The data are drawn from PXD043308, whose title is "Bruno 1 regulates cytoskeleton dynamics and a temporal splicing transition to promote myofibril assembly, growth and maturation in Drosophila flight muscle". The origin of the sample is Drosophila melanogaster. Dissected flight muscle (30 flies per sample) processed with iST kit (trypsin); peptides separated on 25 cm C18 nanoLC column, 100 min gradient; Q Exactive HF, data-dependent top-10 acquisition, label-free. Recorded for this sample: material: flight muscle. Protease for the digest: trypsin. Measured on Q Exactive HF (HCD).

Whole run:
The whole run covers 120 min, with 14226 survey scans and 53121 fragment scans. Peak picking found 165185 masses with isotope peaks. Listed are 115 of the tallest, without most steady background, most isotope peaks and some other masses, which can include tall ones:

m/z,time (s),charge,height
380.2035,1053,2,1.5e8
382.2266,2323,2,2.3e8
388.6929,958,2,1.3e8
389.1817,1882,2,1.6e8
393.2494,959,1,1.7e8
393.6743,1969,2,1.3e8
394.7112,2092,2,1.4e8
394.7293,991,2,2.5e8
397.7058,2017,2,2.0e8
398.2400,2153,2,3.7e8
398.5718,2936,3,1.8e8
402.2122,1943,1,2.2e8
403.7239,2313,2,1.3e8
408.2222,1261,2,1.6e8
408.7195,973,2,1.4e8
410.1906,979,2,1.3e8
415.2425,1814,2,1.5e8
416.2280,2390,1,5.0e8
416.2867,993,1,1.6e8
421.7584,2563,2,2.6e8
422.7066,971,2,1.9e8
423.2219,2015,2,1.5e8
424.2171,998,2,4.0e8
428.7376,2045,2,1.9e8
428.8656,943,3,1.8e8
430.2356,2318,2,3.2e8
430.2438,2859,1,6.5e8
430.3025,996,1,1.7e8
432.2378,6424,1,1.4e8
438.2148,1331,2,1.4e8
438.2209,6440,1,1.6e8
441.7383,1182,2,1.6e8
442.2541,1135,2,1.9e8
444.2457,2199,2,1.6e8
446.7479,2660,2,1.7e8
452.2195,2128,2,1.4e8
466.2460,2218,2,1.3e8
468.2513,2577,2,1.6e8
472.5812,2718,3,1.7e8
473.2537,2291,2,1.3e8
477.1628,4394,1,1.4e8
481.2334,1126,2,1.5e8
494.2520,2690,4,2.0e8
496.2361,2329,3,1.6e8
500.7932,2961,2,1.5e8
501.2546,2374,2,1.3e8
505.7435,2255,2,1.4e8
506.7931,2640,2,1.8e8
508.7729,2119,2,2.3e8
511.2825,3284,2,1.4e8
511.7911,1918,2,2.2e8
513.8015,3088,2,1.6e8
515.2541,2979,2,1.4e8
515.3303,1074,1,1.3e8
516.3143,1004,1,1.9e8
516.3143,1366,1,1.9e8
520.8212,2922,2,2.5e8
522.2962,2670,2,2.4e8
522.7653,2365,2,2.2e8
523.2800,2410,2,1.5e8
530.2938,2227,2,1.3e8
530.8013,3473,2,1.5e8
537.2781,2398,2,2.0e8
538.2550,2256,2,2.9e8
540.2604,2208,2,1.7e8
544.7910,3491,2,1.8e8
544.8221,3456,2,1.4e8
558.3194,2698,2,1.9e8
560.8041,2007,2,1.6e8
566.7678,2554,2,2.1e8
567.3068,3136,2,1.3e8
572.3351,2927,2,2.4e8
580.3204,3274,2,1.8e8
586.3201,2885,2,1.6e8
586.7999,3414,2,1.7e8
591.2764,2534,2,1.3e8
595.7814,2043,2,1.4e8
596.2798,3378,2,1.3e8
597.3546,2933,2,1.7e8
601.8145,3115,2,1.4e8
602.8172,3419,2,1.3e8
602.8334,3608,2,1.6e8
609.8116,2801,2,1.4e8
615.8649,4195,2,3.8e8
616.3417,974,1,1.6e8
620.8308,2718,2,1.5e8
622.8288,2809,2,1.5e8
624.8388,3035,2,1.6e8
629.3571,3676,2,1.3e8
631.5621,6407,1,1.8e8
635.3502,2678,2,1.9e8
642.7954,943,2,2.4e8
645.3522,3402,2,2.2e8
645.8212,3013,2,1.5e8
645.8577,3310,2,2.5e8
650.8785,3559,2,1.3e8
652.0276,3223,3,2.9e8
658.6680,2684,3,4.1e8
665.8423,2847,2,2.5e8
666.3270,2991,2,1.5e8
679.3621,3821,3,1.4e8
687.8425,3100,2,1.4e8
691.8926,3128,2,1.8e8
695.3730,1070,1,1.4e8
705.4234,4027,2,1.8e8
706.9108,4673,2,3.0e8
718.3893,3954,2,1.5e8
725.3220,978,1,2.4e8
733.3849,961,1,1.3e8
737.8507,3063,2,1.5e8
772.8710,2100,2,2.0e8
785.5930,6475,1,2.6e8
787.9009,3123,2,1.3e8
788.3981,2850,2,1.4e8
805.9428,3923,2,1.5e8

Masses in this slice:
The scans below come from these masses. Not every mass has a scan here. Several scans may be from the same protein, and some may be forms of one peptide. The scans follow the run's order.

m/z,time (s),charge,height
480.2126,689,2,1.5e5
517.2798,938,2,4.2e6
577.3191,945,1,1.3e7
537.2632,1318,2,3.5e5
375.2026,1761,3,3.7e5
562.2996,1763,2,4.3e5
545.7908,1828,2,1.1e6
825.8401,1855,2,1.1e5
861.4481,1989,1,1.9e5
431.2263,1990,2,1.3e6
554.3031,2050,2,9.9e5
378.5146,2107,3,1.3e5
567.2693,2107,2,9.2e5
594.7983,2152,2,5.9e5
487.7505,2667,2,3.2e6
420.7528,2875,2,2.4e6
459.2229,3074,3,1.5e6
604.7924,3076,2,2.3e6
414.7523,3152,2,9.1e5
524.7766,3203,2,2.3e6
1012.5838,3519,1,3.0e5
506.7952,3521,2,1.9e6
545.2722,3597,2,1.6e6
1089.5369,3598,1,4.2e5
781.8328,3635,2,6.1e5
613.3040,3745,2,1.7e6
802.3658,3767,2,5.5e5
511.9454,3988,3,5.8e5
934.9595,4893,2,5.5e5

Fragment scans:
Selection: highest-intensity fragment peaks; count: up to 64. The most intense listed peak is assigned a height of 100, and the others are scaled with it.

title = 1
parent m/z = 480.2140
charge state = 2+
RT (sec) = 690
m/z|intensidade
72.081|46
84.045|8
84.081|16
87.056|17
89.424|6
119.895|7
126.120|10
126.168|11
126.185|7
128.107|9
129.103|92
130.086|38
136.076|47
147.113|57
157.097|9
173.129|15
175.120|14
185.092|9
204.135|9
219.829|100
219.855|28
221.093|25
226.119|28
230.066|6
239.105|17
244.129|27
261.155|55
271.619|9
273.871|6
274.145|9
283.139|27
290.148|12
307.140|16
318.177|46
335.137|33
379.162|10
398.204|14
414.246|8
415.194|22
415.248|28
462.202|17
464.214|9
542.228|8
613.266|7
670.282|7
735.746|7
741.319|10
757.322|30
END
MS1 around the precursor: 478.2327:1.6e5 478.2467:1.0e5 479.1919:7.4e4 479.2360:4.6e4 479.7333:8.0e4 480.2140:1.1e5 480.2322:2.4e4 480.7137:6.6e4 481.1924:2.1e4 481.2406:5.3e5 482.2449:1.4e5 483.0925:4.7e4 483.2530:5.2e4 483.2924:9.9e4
Labelled peaks: y1 at 175.120, y2 at 290.148, y4 at 542.228, y4^2+ at 271.619, y5 at 613.266, y5^2+ at 307.140, y7 at 757.322, y7^2+ at 379.162, b7 at 670.282, b2-18 at 185.092
Peptide candidates:
1. TTSGAHDDR - fairly high, 90%
Source protein: Uridylate-specific endoribonuclease EndoU (EndoU, Q9VF14)

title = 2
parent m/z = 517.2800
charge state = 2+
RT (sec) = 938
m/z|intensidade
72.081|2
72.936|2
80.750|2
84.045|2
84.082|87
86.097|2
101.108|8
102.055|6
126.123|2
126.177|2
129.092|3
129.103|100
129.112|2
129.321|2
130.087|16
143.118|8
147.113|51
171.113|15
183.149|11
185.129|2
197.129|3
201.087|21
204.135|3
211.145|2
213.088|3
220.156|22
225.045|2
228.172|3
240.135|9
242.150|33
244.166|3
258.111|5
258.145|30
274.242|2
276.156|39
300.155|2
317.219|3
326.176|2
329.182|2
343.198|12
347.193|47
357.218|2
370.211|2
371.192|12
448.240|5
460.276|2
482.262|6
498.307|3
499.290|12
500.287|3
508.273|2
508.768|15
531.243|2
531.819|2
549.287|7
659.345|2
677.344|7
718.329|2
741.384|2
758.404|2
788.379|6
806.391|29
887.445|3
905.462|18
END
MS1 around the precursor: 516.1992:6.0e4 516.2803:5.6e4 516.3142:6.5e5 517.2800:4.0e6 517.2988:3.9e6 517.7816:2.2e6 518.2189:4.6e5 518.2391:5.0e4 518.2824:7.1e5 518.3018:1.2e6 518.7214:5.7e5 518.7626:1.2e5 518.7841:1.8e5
Labelled peaks: y1 at 147.113, y2 at 276.156, y3 at 347.193, y4 at 448.240, y5 at 549.287, y6 at 677.344, y7 at 806.391, y8 at 905.462, b2 at 228.172, b3 at 357.218, b7 at 758.404, b8 at 887.445, y1-18 at 129.103, y1-17 at 130.087, y2-18 at 258.145, y3-18 at 329.182, y6-18 at 659.345, y7-18 at 788.379, b2-17 at 211.145, b7-17 at 741.384, b7-17^2+ at 371.192, a1 at 101.108, precursor-18^2+ at 508.273, precursor-17^2+ at 508.768, internal AE at 201.087, internal EQ at 258.111, V immonium at 72.081, E-18 immonium at 84.045, K-17 immonium at 84.082, E immonium at 102.055
Peptide candidates:
1. KVEQTTAEK - high, 99%
Source protein: GH17623p (CG3364, Q7K332)

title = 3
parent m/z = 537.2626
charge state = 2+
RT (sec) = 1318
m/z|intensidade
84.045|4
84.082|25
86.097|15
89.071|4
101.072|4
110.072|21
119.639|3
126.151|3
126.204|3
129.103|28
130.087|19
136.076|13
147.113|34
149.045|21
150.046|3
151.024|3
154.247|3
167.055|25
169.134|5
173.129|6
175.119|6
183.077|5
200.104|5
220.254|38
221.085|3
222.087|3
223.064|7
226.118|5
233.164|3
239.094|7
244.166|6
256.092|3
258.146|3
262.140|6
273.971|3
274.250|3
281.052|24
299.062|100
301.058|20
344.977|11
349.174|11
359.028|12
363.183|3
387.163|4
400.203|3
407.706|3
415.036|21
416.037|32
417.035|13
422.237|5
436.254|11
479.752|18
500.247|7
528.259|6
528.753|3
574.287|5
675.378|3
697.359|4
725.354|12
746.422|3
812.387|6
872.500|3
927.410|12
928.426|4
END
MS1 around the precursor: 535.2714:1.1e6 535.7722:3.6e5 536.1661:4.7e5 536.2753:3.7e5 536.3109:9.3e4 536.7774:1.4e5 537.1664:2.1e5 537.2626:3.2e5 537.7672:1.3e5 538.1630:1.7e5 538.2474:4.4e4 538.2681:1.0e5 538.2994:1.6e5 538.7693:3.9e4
Labelled peaks: y1 at 147.113, y2 at 262.140, y3 at 349.174, y5 at 574.287, y7^2+ at 422.237, y8^2+ at 479.752, b3 at 387.163, b4 at 500.247, b6 at 725.354, b6^2+ at 363.183, b7 at 812.387, b8 at 927.410, y1-18 at 129.103, y1-17 at 130.087, a6 at 697.359, precursor-18^2+ at 528.259, precursor-17^2+ at 528.753, Q-17 immonium at 84.045, K-17 immonium at 84.082, L/I immonium at 86.097, Q immonium at 101.072
Peptide candidates:
1. DDRLPQSDK - high, 99%
Source protein: Histone deacetylase HDAC1 (HDAC1, Q94517)

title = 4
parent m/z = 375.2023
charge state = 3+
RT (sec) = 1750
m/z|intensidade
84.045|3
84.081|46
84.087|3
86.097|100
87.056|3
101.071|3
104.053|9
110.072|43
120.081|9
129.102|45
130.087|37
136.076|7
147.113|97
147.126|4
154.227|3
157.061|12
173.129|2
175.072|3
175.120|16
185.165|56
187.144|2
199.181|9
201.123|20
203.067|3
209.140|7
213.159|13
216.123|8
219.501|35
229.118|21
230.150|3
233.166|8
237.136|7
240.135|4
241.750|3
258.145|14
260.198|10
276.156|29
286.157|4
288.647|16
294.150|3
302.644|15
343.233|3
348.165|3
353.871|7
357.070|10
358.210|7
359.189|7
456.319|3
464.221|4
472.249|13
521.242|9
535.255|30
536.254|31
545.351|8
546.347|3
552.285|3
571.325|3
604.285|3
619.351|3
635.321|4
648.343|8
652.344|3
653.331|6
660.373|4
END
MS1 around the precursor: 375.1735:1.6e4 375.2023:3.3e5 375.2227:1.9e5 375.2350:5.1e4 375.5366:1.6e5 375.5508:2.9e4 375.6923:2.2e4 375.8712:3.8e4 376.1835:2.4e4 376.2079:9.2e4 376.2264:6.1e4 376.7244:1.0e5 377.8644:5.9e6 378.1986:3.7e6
Labelled peaks: y1 at 147.113, y2 at 294.150, b2 at 237.136, b5 at 604.285, b5^2+ at 302.644, b6^2+ at 359.189, y1-18 at 129.102, y1-17 at 130.087, y2-64 at 230.150, y3-64 at 343.233, y4-64 at 456.319, b3-18 at 348.165, a2 at 209.140, precursor-64^3+ at 353.871, E-18 immonium at 84.045, K-17 immonium at 84.081, L/I immonium at 86.097, M immonium at 104.053, H immonium at 110.072
Peptide candidates:
1. HVETHLLM(ox)K - fairly high, 90%
Source protein: Small ribosomal subunit protein mS33 (mRpS33, Q9VEV5)

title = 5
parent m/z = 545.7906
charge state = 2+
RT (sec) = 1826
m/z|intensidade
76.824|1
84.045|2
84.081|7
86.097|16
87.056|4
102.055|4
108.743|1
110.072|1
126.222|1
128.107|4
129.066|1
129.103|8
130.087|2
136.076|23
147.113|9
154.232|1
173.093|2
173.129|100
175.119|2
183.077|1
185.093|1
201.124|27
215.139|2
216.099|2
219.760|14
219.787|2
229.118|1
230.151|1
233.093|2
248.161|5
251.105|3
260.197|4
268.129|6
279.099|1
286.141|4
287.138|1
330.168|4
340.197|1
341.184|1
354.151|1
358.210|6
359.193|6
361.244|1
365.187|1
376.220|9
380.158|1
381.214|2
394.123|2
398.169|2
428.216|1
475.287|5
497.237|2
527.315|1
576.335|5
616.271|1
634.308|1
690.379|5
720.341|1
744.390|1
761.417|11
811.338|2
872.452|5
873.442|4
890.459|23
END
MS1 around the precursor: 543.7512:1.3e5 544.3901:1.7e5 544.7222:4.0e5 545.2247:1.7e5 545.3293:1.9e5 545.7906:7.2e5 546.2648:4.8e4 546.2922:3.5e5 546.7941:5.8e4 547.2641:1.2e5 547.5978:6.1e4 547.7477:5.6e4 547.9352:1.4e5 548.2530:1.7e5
Labelled peaks: y1 at 147.113, y2 at 248.161, y3 at 376.220, y4 at 475.287, y5 at 576.335, y6 at 690.379, y7 at 761.417, y7^2+ at 381.214, y8 at 890.459, b2 at 201.124, b3 at 330.168, y1-18 at 129.103, y1-17 at 130.087, y2-18 at 230.151, y3-18 at 358.210, y3-17 at 359.193, y7-17 at 744.390, y8-18 at 872.452, b5-18 at 497.237, a2 at 173.129, internal NT at 216.099, internal ANT at 287.138, internal IEAN at 428.216, E-18 immonium at 84.045, K-17 immonium at 84.081, L/I immonium at 86.097, N immonium at 87.056, E immonium at 102.055
Peptide candidates:
1. SIEANTVQTK - fairly high, 90%
Source protein: Embryonic polarity protein dorsal (dl, P15330)

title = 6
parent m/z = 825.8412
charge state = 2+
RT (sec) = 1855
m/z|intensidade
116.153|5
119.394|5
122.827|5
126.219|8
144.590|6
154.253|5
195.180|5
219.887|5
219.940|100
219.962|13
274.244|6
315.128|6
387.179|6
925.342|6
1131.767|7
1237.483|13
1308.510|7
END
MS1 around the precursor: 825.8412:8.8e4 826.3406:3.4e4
Labelled peaks: y13 at 1237.483, y14 at 1308.510
Peptide candidates:
1. EAAAAGADDAESADDSGK - low, 60%
Source protein: GH23746p (CG7656, Q6AWG5), if the peptide is right

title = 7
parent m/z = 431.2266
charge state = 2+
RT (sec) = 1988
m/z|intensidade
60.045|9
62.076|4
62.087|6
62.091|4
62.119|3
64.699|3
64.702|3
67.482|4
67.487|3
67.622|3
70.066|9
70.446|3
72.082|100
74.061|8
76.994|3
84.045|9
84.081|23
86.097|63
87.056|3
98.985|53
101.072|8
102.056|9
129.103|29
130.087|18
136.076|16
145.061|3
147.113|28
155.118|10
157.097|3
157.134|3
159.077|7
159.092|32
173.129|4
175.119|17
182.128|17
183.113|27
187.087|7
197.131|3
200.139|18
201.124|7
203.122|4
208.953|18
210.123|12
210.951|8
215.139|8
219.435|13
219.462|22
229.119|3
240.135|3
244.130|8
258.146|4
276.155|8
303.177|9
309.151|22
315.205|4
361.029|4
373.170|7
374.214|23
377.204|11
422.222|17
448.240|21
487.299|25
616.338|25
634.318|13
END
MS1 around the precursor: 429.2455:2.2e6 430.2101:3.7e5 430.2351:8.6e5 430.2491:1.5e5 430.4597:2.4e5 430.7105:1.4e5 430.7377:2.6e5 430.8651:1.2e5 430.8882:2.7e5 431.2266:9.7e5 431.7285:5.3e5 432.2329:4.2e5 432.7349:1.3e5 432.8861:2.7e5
Labelled peaks: y1 at 147.113, y2 at 276.155, y3 at 377.204, y4 at 448.240, y5 at 634.318, y1-18 at 129.103, y1-17 at 130.087, y2-18 at 258.146, y5-17^2+ at 309.151, b2-18 at 210.123, a1 at 101.072, a2 at 200.139, precursor-18^2+ at 422.222, V immonium at 72.082, T immonium at 74.061, E-18 immonium at 84.045, K-17 immonium at 84.081, E immonium at 102.056, W immonium at 159.092
Peptide candidates:
1. QVWATEK - high, 98%
Source protein: FI17860p1 (CG12164-RA, H0RNI2)
Likely also present: SGVEIAGAR, 2+, precursor 430.23. Ions: b2 at 145.061, y1 at 175.119, b3 at 244.130, y3 at 303.177, b4 at 373.170, y4 at 374.214, y5 at 487.299, y6 at 616.338

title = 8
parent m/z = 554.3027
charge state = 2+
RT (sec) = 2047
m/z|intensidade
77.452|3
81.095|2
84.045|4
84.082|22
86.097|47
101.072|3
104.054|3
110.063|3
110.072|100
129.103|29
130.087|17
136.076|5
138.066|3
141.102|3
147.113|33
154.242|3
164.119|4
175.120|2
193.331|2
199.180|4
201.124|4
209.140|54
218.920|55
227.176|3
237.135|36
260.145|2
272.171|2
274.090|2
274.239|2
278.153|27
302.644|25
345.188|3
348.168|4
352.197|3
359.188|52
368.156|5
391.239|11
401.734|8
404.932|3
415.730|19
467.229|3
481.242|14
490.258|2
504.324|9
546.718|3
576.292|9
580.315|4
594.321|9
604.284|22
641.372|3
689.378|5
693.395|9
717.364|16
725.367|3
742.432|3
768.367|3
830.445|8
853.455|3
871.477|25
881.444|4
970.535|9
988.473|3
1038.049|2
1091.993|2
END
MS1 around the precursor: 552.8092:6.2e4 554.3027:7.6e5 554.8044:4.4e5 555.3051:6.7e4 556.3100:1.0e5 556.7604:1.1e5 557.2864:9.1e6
Against scan 4, this peptide measures about 15.99 Da lighter. Recurring here: that scan's b2, b5, b5^2+, b6^2+ and y1. Moved by the same mass: that scan's y2 to 278.153.
Labelled peaks: y1 at 147.113, y2 at 278.153, y3 at 391.239, y4 at 504.324, y5 at 641.372, y6 at 742.432, y7 at 871.477, y8 at 970.535, b2 at 237.135, b4 at 467.229, b5 at 604.284, b5^2+ at 302.644, b6 at 717.364, b6^2+ at 359.188, b7 at 830.445, b7^2+ at 415.730, b8^2+ at 481.242, y1-18 at 129.103, y1-17 at 130.087, y7-18 at 853.455, b3-18 at 348.168, a2 at 209.140, a5 at 576.292, a6 at 689.378, internal LL-28 at 199.180, internal LL at 227.176, internal THL at 352.197, internal ETH at 368.156, E-18 immonium at 84.045, K-17 immonium at 84.082, L/I immonium at 86.097, M immonium at 104.054, H immonium at 110.072
Peptide candidates:
1. HVETHLLMK - high, 99%
Source protein: Small ribosomal subunit protein mS33 (mRpS33, Q9VEV5)

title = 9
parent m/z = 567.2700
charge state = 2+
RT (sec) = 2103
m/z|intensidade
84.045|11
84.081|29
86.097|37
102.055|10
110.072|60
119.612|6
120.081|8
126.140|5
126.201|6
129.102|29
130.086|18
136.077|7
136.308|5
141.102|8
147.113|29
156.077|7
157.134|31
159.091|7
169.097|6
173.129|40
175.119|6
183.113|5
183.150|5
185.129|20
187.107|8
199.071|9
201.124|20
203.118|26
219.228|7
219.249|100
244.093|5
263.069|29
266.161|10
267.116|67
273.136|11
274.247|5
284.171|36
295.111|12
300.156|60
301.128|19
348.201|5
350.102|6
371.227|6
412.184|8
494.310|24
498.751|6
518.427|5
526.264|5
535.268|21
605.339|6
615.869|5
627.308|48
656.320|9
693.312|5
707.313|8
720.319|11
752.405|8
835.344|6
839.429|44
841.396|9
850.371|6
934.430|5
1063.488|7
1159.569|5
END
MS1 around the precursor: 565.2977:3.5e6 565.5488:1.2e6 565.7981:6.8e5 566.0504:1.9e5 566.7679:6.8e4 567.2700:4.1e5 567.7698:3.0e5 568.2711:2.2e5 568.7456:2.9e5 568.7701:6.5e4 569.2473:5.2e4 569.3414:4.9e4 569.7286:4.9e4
Labelled peaks: y1 at 147.113, y2 at 284.171, y4 at 494.310, y6 at 752.405, y7 at 839.429, b2 at 295.111, b7 at 850.371, y1-18 at 129.102, y1-17 at 130.086, y2-18 at 266.161, y5-18 at 605.339, a2 at 267.116, precursor-64^2+ at 535.268, internal PIH at 348.201, E-18 immonium at 84.045, K-17 immonium at 84.081, L/I immonium at 86.097, E immonium at 102.055, H immonium at 110.072, F immonium at 120.081
Peptide candidates:
1. M(ox)FSEEPIHK - high, 99%
Source protein: Small ribosomal subunit protein mS33 (mRpS33, Q9VEV5)

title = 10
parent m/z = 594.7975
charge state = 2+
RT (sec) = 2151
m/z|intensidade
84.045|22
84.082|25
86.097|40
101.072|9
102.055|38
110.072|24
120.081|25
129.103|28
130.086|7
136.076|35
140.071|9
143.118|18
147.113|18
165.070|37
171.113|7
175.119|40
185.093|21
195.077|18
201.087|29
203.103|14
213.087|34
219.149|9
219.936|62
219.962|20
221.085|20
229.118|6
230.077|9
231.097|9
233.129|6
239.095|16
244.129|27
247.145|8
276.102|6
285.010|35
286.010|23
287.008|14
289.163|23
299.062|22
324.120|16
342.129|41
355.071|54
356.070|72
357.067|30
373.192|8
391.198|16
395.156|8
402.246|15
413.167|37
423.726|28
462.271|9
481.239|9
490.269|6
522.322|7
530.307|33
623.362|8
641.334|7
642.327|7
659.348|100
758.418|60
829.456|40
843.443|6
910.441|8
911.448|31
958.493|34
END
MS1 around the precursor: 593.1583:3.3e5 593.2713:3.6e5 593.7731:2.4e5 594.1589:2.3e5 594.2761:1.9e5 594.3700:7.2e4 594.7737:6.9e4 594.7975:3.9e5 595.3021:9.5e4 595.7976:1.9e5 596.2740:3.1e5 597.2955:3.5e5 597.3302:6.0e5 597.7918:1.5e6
Labelled peaks: y1 at 175.119, y2 at 289.163, y3 at 402.246, y4 at 530.307, y5 at 659.348, y6 at 758.418, y7 at 829.456, y8 at 958.493, b2 at 231.097, y5-18 at 641.334, y5-17 at 642.327, b2-18 at 213.087, b3-18 at 342.129, b4-18 at 413.167, a1 at 102.055, a2 at 203.103, E-18 immonium at 84.045, L/I immonium at 86.097, Q immonium at 101.072
Peptide candidates:
1. ETEAVEQINR - high, 99%
Source protein: LP08647p (Spn43Aa, Q8MQZ7)

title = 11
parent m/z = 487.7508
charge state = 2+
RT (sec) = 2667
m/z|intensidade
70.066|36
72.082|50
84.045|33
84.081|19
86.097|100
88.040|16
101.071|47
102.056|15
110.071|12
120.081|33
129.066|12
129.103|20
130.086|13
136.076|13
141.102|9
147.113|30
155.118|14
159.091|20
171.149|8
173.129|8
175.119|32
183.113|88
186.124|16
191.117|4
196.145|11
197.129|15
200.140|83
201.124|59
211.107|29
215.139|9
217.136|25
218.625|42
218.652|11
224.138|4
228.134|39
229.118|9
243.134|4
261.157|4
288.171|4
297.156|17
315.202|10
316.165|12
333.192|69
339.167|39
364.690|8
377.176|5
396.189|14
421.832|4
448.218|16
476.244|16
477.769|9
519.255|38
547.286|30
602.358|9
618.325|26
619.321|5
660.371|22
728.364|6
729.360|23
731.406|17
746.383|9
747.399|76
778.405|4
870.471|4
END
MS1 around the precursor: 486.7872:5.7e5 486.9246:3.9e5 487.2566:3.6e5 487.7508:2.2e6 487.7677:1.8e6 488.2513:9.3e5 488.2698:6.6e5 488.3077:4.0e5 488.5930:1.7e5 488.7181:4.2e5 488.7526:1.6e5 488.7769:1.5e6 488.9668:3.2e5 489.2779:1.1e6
Labelled peaks: y1 at 147.113, y2 at 333.192, y3 at 448.218, y4 at 519.255, y5 at 618.325, y6 at 746.383, b2 at 229.118, y1-18 at 129.103, y1-17 at 130.086, y2-17 at 316.165, y6-17 at 729.360, y6-18^2+ at 364.690, b2-18 at 211.107, b3-18 at 339.167, a1 at 102.056, a2 at 201.124, V immonium at 72.082, E-18 immonium at 84.045, K-17 immonium at 84.081, D immonium at 88.040, Q immonium at 101.071, W immonium at 159.091
Peptide candidates:
1. EVQVADWK - high, 99%
Source protein: FI17860p1 (CG12164-RA, H0RNI2)

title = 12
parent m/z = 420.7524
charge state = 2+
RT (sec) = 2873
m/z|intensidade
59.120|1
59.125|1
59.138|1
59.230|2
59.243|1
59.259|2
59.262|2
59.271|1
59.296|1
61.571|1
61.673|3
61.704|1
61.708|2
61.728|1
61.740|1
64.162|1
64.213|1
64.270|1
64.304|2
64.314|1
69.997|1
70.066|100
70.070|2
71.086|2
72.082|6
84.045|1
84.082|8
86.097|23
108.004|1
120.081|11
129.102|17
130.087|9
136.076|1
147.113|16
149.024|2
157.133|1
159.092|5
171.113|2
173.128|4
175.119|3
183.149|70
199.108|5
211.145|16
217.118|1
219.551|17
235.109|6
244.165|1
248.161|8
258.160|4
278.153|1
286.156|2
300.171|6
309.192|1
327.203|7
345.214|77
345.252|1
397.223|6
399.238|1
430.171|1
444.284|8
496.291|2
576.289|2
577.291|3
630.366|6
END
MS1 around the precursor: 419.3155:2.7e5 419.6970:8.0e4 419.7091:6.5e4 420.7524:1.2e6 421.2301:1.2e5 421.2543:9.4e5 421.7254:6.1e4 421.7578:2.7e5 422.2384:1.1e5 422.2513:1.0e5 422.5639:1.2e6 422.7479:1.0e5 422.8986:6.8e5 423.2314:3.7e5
Labelled peaks: y1 at 147.113, y2 at 248.161, y3 at 345.214, y4 at 444.284, y5 at 630.366, b2 at 211.145, b3 at 397.223, b4 at 496.291, y1-18 at 129.102, y1-17 at 130.087, y3-18 at 327.203, a2 at 183.149, internal PT-28 at 171.113, internal PT at 199.108, internal WV-28 at 258.160, internal WV at 286.156, internal IW at 300.171, internal IWV at 399.238, P immonium at 70.066, V immonium at 72.082, K-17 immonium at 84.082, L/I immonium at 86.097, W immonium at 159.092
Peptide candidates:
1. PIWVPTK - fairly high, 95%
Source protein: FI17860p1 (CG12164-RA, H0RNI2)

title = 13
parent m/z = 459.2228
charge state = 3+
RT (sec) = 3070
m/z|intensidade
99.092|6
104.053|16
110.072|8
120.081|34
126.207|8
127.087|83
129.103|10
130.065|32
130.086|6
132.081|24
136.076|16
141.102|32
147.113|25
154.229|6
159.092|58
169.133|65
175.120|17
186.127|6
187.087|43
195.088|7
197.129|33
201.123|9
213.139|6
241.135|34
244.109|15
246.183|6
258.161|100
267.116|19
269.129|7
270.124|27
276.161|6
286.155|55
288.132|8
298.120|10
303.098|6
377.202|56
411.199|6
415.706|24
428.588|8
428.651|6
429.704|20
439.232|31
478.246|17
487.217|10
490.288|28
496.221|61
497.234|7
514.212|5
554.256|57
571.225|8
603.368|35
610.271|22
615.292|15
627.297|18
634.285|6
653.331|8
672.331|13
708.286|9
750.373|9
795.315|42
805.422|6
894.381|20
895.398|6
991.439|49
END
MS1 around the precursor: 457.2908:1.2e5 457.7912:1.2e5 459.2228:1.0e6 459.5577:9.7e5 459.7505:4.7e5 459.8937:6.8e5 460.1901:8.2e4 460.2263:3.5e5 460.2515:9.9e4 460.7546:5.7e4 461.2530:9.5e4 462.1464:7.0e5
Labelled peaks: y4 at 514.212, y5 at 571.225, y6 at 708.286, y7 at 795.315, y8 at 894.381, y9 at 991.439, y9^2+ at 496.221, b2 at 286.155, b7 at 805.422, y9-18^2+ at 487.217, a2 at 258.161, H immonium at 110.072, W immonium at 159.092
Peptide candidates:
1. VWVPVSHGHGWD - high, 99%
Source protein: FI17860p1 (CG12164-RA, H0RNI2)

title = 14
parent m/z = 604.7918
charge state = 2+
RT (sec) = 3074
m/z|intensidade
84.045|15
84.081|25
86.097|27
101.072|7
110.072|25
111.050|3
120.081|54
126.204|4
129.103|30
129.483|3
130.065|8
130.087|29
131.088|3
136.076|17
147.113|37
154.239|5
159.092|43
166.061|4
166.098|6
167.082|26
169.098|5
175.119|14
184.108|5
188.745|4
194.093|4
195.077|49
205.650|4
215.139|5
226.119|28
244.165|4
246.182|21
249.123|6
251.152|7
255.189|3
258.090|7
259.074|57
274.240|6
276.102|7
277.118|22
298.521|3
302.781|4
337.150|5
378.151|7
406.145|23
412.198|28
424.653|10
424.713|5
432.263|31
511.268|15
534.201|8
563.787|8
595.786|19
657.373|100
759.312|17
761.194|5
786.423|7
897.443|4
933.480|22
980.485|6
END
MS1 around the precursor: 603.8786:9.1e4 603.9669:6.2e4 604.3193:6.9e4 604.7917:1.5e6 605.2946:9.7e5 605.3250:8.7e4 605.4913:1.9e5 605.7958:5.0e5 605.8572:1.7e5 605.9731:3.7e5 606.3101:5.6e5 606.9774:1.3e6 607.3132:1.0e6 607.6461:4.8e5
Labelled peaks: y1 at 147.113, y2 at 246.182, y3 at 432.263, y5 at 657.373, y6 at 786.423, y7 at 933.480, b2 at 276.102, y1-18 at 129.103, y1-17 at 130.087, b2-18 at 258.090, b2-17 at 259.074, b3-17 at 406.145, b4-18 at 534.201, b6-18 at 759.312, a1 at 101.072, precursor-18^2+ at 595.786, internal PQ at 226.119, internal FE-28 at 249.123, internal FE at 277.118, internal PQW at 412.198, internal PQWV at 511.268, E-18 immonium at 84.045, K-17 immonium at 84.081, F immonium at 120.081, W immonium at 159.092
Peptide candidates:
1. QM(ox)FEPQWVK - high, 99%
Source protein: FI17860p1 (CG12164-RA, H0RNI2)

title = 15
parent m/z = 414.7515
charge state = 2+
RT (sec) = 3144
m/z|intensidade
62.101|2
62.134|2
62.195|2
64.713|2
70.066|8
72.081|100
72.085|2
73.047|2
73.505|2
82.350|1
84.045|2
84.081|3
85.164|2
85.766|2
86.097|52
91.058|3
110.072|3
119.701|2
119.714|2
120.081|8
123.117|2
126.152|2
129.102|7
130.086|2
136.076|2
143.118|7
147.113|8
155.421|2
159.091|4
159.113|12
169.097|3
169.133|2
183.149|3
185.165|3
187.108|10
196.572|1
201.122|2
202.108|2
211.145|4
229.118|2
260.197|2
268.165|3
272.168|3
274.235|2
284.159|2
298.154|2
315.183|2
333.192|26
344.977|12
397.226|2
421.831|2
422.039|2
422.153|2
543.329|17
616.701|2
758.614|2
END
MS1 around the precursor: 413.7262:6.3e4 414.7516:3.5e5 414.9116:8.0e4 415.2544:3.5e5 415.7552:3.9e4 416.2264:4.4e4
Labelled peaks: y1 at 147.113, y2 at 333.192, y4 at 543.329, y4^2+ at 272.168, b2 at 187.108, y1-18 at 129.102, y1-17 at 130.086, y2-18 at 315.183, b2-18 at 169.097, b3-18 at 268.165, a2 at 159.113, internal PI-28 at 183.149, internal PI at 211.145, internal SVP at 284.159, internal PIW at 397.226, P immonium at 70.066, V immonium at 72.081, K-17 immonium at 84.081, L/I immonium at 86.097, W immonium at 159.091
Peptide candidates:
1. VSVPIWK - fairly high, 90%
Source protein: FI17860p1 (CG12164-RA, H0RNI2)

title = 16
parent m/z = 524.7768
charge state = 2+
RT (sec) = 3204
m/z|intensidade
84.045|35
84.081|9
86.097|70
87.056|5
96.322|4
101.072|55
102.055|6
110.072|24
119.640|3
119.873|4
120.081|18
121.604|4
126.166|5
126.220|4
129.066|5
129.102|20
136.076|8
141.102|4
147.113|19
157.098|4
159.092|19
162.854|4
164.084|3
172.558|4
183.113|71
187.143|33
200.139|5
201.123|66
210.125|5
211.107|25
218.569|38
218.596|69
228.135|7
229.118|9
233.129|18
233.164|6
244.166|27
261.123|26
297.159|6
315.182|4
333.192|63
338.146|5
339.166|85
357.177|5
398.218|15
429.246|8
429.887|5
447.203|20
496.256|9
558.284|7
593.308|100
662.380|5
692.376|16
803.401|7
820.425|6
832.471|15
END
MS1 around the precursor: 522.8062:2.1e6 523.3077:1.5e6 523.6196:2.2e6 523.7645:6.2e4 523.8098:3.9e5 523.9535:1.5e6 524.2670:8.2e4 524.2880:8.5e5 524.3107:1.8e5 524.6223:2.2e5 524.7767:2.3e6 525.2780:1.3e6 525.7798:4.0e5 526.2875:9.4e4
Labelled peaks: y1 at 147.113, y2 at 333.192, y3 at 496.256, y4 at 593.308, y4^2+ at 297.159, y5 at 692.376, b2 at 229.118, b3 at 357.177, y1-18 at 129.102, y2-18 at 315.182, y6-17 at 803.401, b2-18 at 211.107, b3-18 at 339.166, a1 at 102.055, a2 at 201.123, internal PYW at 447.203, E-18 immonium at 84.045, K-17 immonium at 84.081, Q immonium at 101.072, Y immonium at 136.076, W immonium at 159.092
Peptide candidates:
1. EVQVPYWK - high, 99%
Source protein: FI17860p1 (CG12164-RA, H0RNI2)

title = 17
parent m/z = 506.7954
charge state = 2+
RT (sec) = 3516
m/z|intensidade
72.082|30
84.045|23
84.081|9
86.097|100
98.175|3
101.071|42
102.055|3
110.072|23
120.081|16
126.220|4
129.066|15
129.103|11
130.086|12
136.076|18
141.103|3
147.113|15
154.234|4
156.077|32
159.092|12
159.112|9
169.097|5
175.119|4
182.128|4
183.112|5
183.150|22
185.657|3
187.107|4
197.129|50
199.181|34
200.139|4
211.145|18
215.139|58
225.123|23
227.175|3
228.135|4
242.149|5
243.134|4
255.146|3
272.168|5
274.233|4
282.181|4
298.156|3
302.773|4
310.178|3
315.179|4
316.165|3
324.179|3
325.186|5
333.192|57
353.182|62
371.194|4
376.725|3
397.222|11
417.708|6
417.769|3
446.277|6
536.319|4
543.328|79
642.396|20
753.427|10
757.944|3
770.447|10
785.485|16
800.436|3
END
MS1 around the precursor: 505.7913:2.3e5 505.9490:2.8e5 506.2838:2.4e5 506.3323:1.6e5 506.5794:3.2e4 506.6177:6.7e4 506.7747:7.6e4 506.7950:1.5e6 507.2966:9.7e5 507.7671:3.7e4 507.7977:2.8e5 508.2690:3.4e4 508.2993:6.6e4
Labelled peaks: y1 at 147.113, y2 at 333.192, y3 at 446.277, y4 at 543.328, y4^2+ at 272.168, y5 at 642.396, b2 at 243.134, b3 at 371.194, y1-18 at 129.103, y1-17 at 130.086, y2-18 at 315.179, y2-17 at 316.165, y6-17 at 753.427, b2-18 at 225.123, b3-18 at 353.182, a1 at 102.055, a2 at 215.139, internal PI-28 at 183.150, internal VP at 197.129, internal QV-28 at 200.139, internal PI at 211.145, internal QV at 228.135, internal IQ at 242.149, internal QVP at 325.186, internal PIW at 397.222, V immonium at 72.082, E-18 immonium at 84.045, K-17 immonium at 84.081, L/I immonium at 86.097, Q immonium at 101.071, W immonium at 159.092
Peptide candidates:
1. EIQVPIWK - high, 99%
Source protein: FI17860p1 (CG12164-RA, H0RNI2)

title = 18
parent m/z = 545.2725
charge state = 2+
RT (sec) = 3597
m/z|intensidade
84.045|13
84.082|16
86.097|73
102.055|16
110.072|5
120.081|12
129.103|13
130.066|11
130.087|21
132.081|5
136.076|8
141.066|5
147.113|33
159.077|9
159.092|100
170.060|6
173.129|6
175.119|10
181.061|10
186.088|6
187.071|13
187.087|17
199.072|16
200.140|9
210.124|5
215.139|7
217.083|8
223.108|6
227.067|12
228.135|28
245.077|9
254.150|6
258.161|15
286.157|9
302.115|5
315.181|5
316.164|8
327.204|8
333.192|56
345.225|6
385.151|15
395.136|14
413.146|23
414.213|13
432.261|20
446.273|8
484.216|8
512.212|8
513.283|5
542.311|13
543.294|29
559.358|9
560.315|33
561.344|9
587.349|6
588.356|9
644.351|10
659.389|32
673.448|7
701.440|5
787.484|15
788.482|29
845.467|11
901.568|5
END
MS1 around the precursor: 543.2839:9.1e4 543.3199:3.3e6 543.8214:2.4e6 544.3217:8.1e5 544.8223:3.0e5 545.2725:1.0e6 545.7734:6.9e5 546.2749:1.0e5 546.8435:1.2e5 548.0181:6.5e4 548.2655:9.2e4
Labelled peaks: y1 at 147.113, y2 at 333.192, y3 at 432.261, y4 at 560.315, y5 at 659.389, y6 at 845.467, b2 at 245.077, y1-18 at 129.103, y1-17 at 130.087, y2-18 at 315.181, y2-17 at 316.164, y4-18 at 542.311, y4-17 at 543.294, b2-18 at 227.067, b3-18 at 413.146, b4-18 at 512.212, a1 at 102.055, a2 at 217.083, internal VQ-28 at 200.140, internal VQ at 228.135, internal WV-28 at 258.161, internal WV at 286.157, internal DW at 302.115, internal VQV at 327.204, internal WVQ at 414.213, internal WVQV at 513.283, E-18 immonium at 84.045, K-17 immonium at 84.082, W immonium at 159.092
Peptide candidates:
1. EDWVQVWK - high, 99%
Source protein: FI17860p1 (CG12164-RA, H0RNI2)

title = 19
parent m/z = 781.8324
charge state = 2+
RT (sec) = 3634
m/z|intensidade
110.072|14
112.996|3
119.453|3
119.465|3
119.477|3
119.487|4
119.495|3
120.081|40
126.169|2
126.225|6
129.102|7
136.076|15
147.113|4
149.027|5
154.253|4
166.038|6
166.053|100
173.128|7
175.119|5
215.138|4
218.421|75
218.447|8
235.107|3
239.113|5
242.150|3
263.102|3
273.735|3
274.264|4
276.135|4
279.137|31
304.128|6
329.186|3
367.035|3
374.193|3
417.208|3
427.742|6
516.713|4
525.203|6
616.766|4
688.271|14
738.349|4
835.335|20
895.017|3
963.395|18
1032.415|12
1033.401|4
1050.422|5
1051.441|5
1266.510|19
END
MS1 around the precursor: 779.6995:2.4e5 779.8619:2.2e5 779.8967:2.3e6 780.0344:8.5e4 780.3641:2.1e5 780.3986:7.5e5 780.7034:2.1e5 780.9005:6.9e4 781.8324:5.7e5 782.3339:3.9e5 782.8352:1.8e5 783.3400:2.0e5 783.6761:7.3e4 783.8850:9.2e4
Labelled peaks: y1 at 166.053, y2 at 279.137, b2 at 239.113, b5 at 525.203, b6 at 688.271, b7 at 835.335, b8 at 963.395, b9 at 1050.422, y2-64 at 215.138, b9-18 at 1032.415, b9-17 at 1033.401, b9-18^2+ at 516.713, b11-18 at 1266.510, internal SF at 235.107, internal FQ at 276.135, H immonium at 110.072, F immonium at 120.081, Y immonium at 136.076
Peptide candidates:
1. THGNDYFQSFSIM(ox) - high, 99%
Source protein: NADH-ubiquinone oxidoreductase chain 4L (mt:ND4L, P18934)

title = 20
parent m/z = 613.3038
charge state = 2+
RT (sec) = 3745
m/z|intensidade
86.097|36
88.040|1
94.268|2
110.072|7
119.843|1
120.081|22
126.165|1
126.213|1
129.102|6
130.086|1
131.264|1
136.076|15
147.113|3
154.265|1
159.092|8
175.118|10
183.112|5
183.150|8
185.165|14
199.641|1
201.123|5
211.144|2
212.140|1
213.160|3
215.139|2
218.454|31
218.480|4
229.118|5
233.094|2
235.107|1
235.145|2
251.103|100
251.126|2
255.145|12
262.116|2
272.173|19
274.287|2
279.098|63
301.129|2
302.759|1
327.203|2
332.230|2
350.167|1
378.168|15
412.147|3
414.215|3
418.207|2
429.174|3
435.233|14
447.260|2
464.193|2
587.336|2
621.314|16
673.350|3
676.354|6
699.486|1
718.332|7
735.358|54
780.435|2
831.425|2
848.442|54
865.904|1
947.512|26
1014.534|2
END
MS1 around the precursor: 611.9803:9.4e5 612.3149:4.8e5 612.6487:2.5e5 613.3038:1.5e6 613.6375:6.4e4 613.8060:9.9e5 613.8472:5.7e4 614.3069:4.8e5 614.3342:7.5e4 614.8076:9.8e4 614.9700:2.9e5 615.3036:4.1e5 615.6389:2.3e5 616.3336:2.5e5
Labelled peaks: y1 at 175.118, y2 at 272.173, y3 at 435.233, y4 at 621.314, y5 at 735.358, y6 at 848.442, y7 at 947.512, b2 at 279.098, b3 at 378.168, y2-17 at 255.145, y3-17 at 418.207, y5-17 at 718.332, y6-17 at 831.425, a1 at 88.040, a2 at 251.103, a3 at 350.167, internal VI-28 at 185.165, internal VI at 213.160, internal NW at 301.129, internal VIN at 327.203, internal INW at 414.215, internal NWY at 464.193, L/I immonium at 86.097, Y immonium at 136.076, W immonium at 159.092
Peptide candidates:
1. DYVINWYPR - high, 99%
Source protein: Small ribosomal subunit protein mS33 (mRpS33, Q9VEV5)

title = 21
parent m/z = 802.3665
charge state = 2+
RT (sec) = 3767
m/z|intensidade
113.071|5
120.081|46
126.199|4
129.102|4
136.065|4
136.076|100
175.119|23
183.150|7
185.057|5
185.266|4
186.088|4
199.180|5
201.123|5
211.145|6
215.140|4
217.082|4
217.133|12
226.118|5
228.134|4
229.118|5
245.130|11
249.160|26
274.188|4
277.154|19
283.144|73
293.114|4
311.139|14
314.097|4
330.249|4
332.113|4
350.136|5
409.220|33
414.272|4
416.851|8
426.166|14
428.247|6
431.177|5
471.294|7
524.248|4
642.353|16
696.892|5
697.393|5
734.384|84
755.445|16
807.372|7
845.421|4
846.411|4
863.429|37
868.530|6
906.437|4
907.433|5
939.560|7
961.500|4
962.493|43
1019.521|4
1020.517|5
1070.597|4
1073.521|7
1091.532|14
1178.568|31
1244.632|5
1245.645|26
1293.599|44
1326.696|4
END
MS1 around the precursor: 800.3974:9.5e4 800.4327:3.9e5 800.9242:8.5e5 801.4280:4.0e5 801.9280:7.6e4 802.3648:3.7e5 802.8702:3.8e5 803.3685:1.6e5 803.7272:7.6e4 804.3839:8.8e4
Labelled peaks: y1 at 175.119, y3 at 409.220, y4 at 524.248, y6 at 734.384, y7 at 863.429, y8 at 962.493, y9 at 1091.532, y10 at 1178.568, y11 at 1293.599, b2 at 311.139, b3 at 426.166, y7-18 at 845.421, y7-17 at 846.411, y9-18 at 1073.521, a2 at 283.144, internal PL-28 at 183.150, internal EV-28 at 201.123, internal PL at 211.145, internal SE at 217.082, internal EV at 229.118, internal FDS at 350.136, internal DSEV at 431.177, F immonium at 120.081, Y immonium at 136.076
Peptide candidates:
1. YFDSEVEPLDFSR - high, 99%
Source protein: LP08647p (Spn43Aa, Q8MQZ7)

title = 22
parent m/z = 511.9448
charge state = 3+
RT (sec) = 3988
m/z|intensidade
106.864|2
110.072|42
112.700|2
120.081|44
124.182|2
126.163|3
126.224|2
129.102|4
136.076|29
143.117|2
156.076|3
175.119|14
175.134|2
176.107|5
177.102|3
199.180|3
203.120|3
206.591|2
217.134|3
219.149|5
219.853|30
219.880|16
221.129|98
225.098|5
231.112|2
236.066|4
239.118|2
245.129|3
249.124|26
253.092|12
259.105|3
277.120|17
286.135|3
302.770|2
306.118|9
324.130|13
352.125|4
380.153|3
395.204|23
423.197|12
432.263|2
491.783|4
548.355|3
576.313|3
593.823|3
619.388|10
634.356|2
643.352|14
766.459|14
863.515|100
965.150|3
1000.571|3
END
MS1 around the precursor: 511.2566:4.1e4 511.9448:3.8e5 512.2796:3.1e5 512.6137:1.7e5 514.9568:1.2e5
Labelled peaks: y1 at 175.119, y4 at 548.355, y5 at 619.388, y6 at 766.459, y7 at 863.515, y7^2+ at 432.263, y8 at 1000.571, y10^2+ at 593.823, y11^2+ at 643.352, b2 at 249.124, y11-18^2+ at 634.356, b2-18 at 231.112, a2 at 221.129, internal PF-28 at 217.134, internal DH-28 at 225.098, internal PF at 245.129, internal DH at 253.092, internal ADH at 324.130, internal VADH at 423.197, internal PFAFI at 576.313, H immonium at 110.072, F immonium at 120.081
Peptide candidates:
1. TFVADHPFAFIIR - high, 99%
Source protein: LP08647p (Spn43Aa, Q8MQZ7)

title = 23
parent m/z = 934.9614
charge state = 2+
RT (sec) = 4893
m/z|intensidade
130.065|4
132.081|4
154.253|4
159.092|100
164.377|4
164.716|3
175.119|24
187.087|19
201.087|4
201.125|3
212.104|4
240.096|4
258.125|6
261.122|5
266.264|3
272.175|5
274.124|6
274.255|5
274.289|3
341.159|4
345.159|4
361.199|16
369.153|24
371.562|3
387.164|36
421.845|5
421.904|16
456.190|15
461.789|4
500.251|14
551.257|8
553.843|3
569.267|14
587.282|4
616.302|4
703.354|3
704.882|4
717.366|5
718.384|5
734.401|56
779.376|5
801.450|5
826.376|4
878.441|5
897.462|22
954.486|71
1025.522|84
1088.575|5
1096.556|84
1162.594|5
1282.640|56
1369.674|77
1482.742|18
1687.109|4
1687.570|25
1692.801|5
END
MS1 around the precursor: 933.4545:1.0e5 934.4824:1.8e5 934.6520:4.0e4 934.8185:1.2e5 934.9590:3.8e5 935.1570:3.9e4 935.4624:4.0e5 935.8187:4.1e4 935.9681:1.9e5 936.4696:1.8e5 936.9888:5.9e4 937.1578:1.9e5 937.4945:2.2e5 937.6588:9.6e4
Labelled peaks: y1 at 175.119, y2 at 361.199, y5 at 734.401, y6 at 897.462, y7 at 954.486, y8 at 1025.522, y9 at 1096.556, y10 at 1282.640, y11 at 1369.674, y12 at 1482.742, b2 at 201.087, b3 at 387.164, b4 at 500.251, b5 at 587.282, y5-17 at 717.366, b3-18 at 369.153, b5-18 at 569.267, internal LS at 201.125, internal AW at 258.125, internal YP at 261.122, W immonium at 159.092
Peptide candidates:
1. EAWLSWAAGYPYIWR - high, 99%
Source protein: GH17623p (CG3364, Q7K332)

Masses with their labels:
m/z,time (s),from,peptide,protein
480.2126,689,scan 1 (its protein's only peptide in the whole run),TTSGAHDDR,EndoU (rests on one peptide)
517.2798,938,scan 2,KVEQTTAEK,GH17623p (Q7K332)
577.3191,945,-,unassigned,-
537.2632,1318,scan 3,DDRLPQSDK,HDAC1
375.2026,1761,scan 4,HVETHLLM(ox)K,mRpS33
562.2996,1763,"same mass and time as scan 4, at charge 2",HVETHLLM(ox)K,mRpS33
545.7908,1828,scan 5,SIEANTVQTK,dl
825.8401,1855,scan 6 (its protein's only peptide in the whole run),EAAAAGADDAESADDSGK (uncertain),"GH23746p (Q6AWG5), if the peptide is right (rests on one peptide)"
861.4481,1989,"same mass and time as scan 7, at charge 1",QVWATEK,FI17860p1 (H0RNI2)
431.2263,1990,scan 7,QVWATEK,FI17860p1 (H0RNI2)
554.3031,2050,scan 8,HVETHLLMK,mRpS33
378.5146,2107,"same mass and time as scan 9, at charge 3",M(ox)FSEEPIHK,mRpS33
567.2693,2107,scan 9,M(ox)FSEEPIHK,mRpS33
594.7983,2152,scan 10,ETEAVEQINR,Spn43Aa
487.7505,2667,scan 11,EVQVADWK,FI17860p1 (H0RNI2)
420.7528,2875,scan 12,PIWVPTK,FI17860p1 (H0RNI2)
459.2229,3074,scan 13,VWVPVSHGHGWD,FI17860p1 (H0RNI2)
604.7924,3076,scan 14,QM(ox)FEPQWVK,FI17860p1 (H0RNI2)
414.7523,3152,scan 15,VSVPIWK,FI17860p1 (H0RNI2)
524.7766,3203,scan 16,EVQVPYWK,FI17860p1 (H0RNI2)
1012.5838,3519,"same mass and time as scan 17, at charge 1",EIQVPIWK,FI17860p1 (H0RNI2)
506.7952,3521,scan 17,EIQVPIWK,FI17860p1 (H0RNI2)
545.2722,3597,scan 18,EDWVQVWK,FI17860p1 (H0RNI2)
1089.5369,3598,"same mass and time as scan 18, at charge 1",EDWVQVWK,FI17860p1 (H0RNI2)
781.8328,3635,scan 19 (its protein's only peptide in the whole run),THGNDYFQSFSIM(ox),mt:ND4L (rests on one peptide)
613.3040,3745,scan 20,DYVINWYPR,mRpS33
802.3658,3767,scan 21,YFDSEVEPLDFSR,Spn43Aa
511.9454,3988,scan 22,TFVADHPFAFIIR,Spn43Aa
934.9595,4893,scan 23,EAWLSWAAGYPYIWR,GH17623p (Q7K332)

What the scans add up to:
- Scans 2 and 23: 2 peptides of GH17623p (CG3364, Q7K332). These scans cover residues 195-218 of its 239 residues.
- Scans 4, 8, 9 and 20: 3 peptides of Small ribosomal subunit protein mS33 (mRpS33, Q9VEV5). These scans cover residues 44-52 and 54-71 of its 113 residues.
- Scans 7, 11, 12, 13, 14, 15, 16, 17 and 18: 9 peptides of FI17860p1 (CG12164-RA, H0RNI2). These scans cover residues 55-62, 76-82, 127-133, 139-154, 163-179, 295-301 and 336-347 of its 347 residues.
- Scans 10, 21 and 22: 3 peptides of LP08647p (Spn43Aa, Q8MQZ7). These scans cover residues 134-156 and 367-379 of its 393 residues.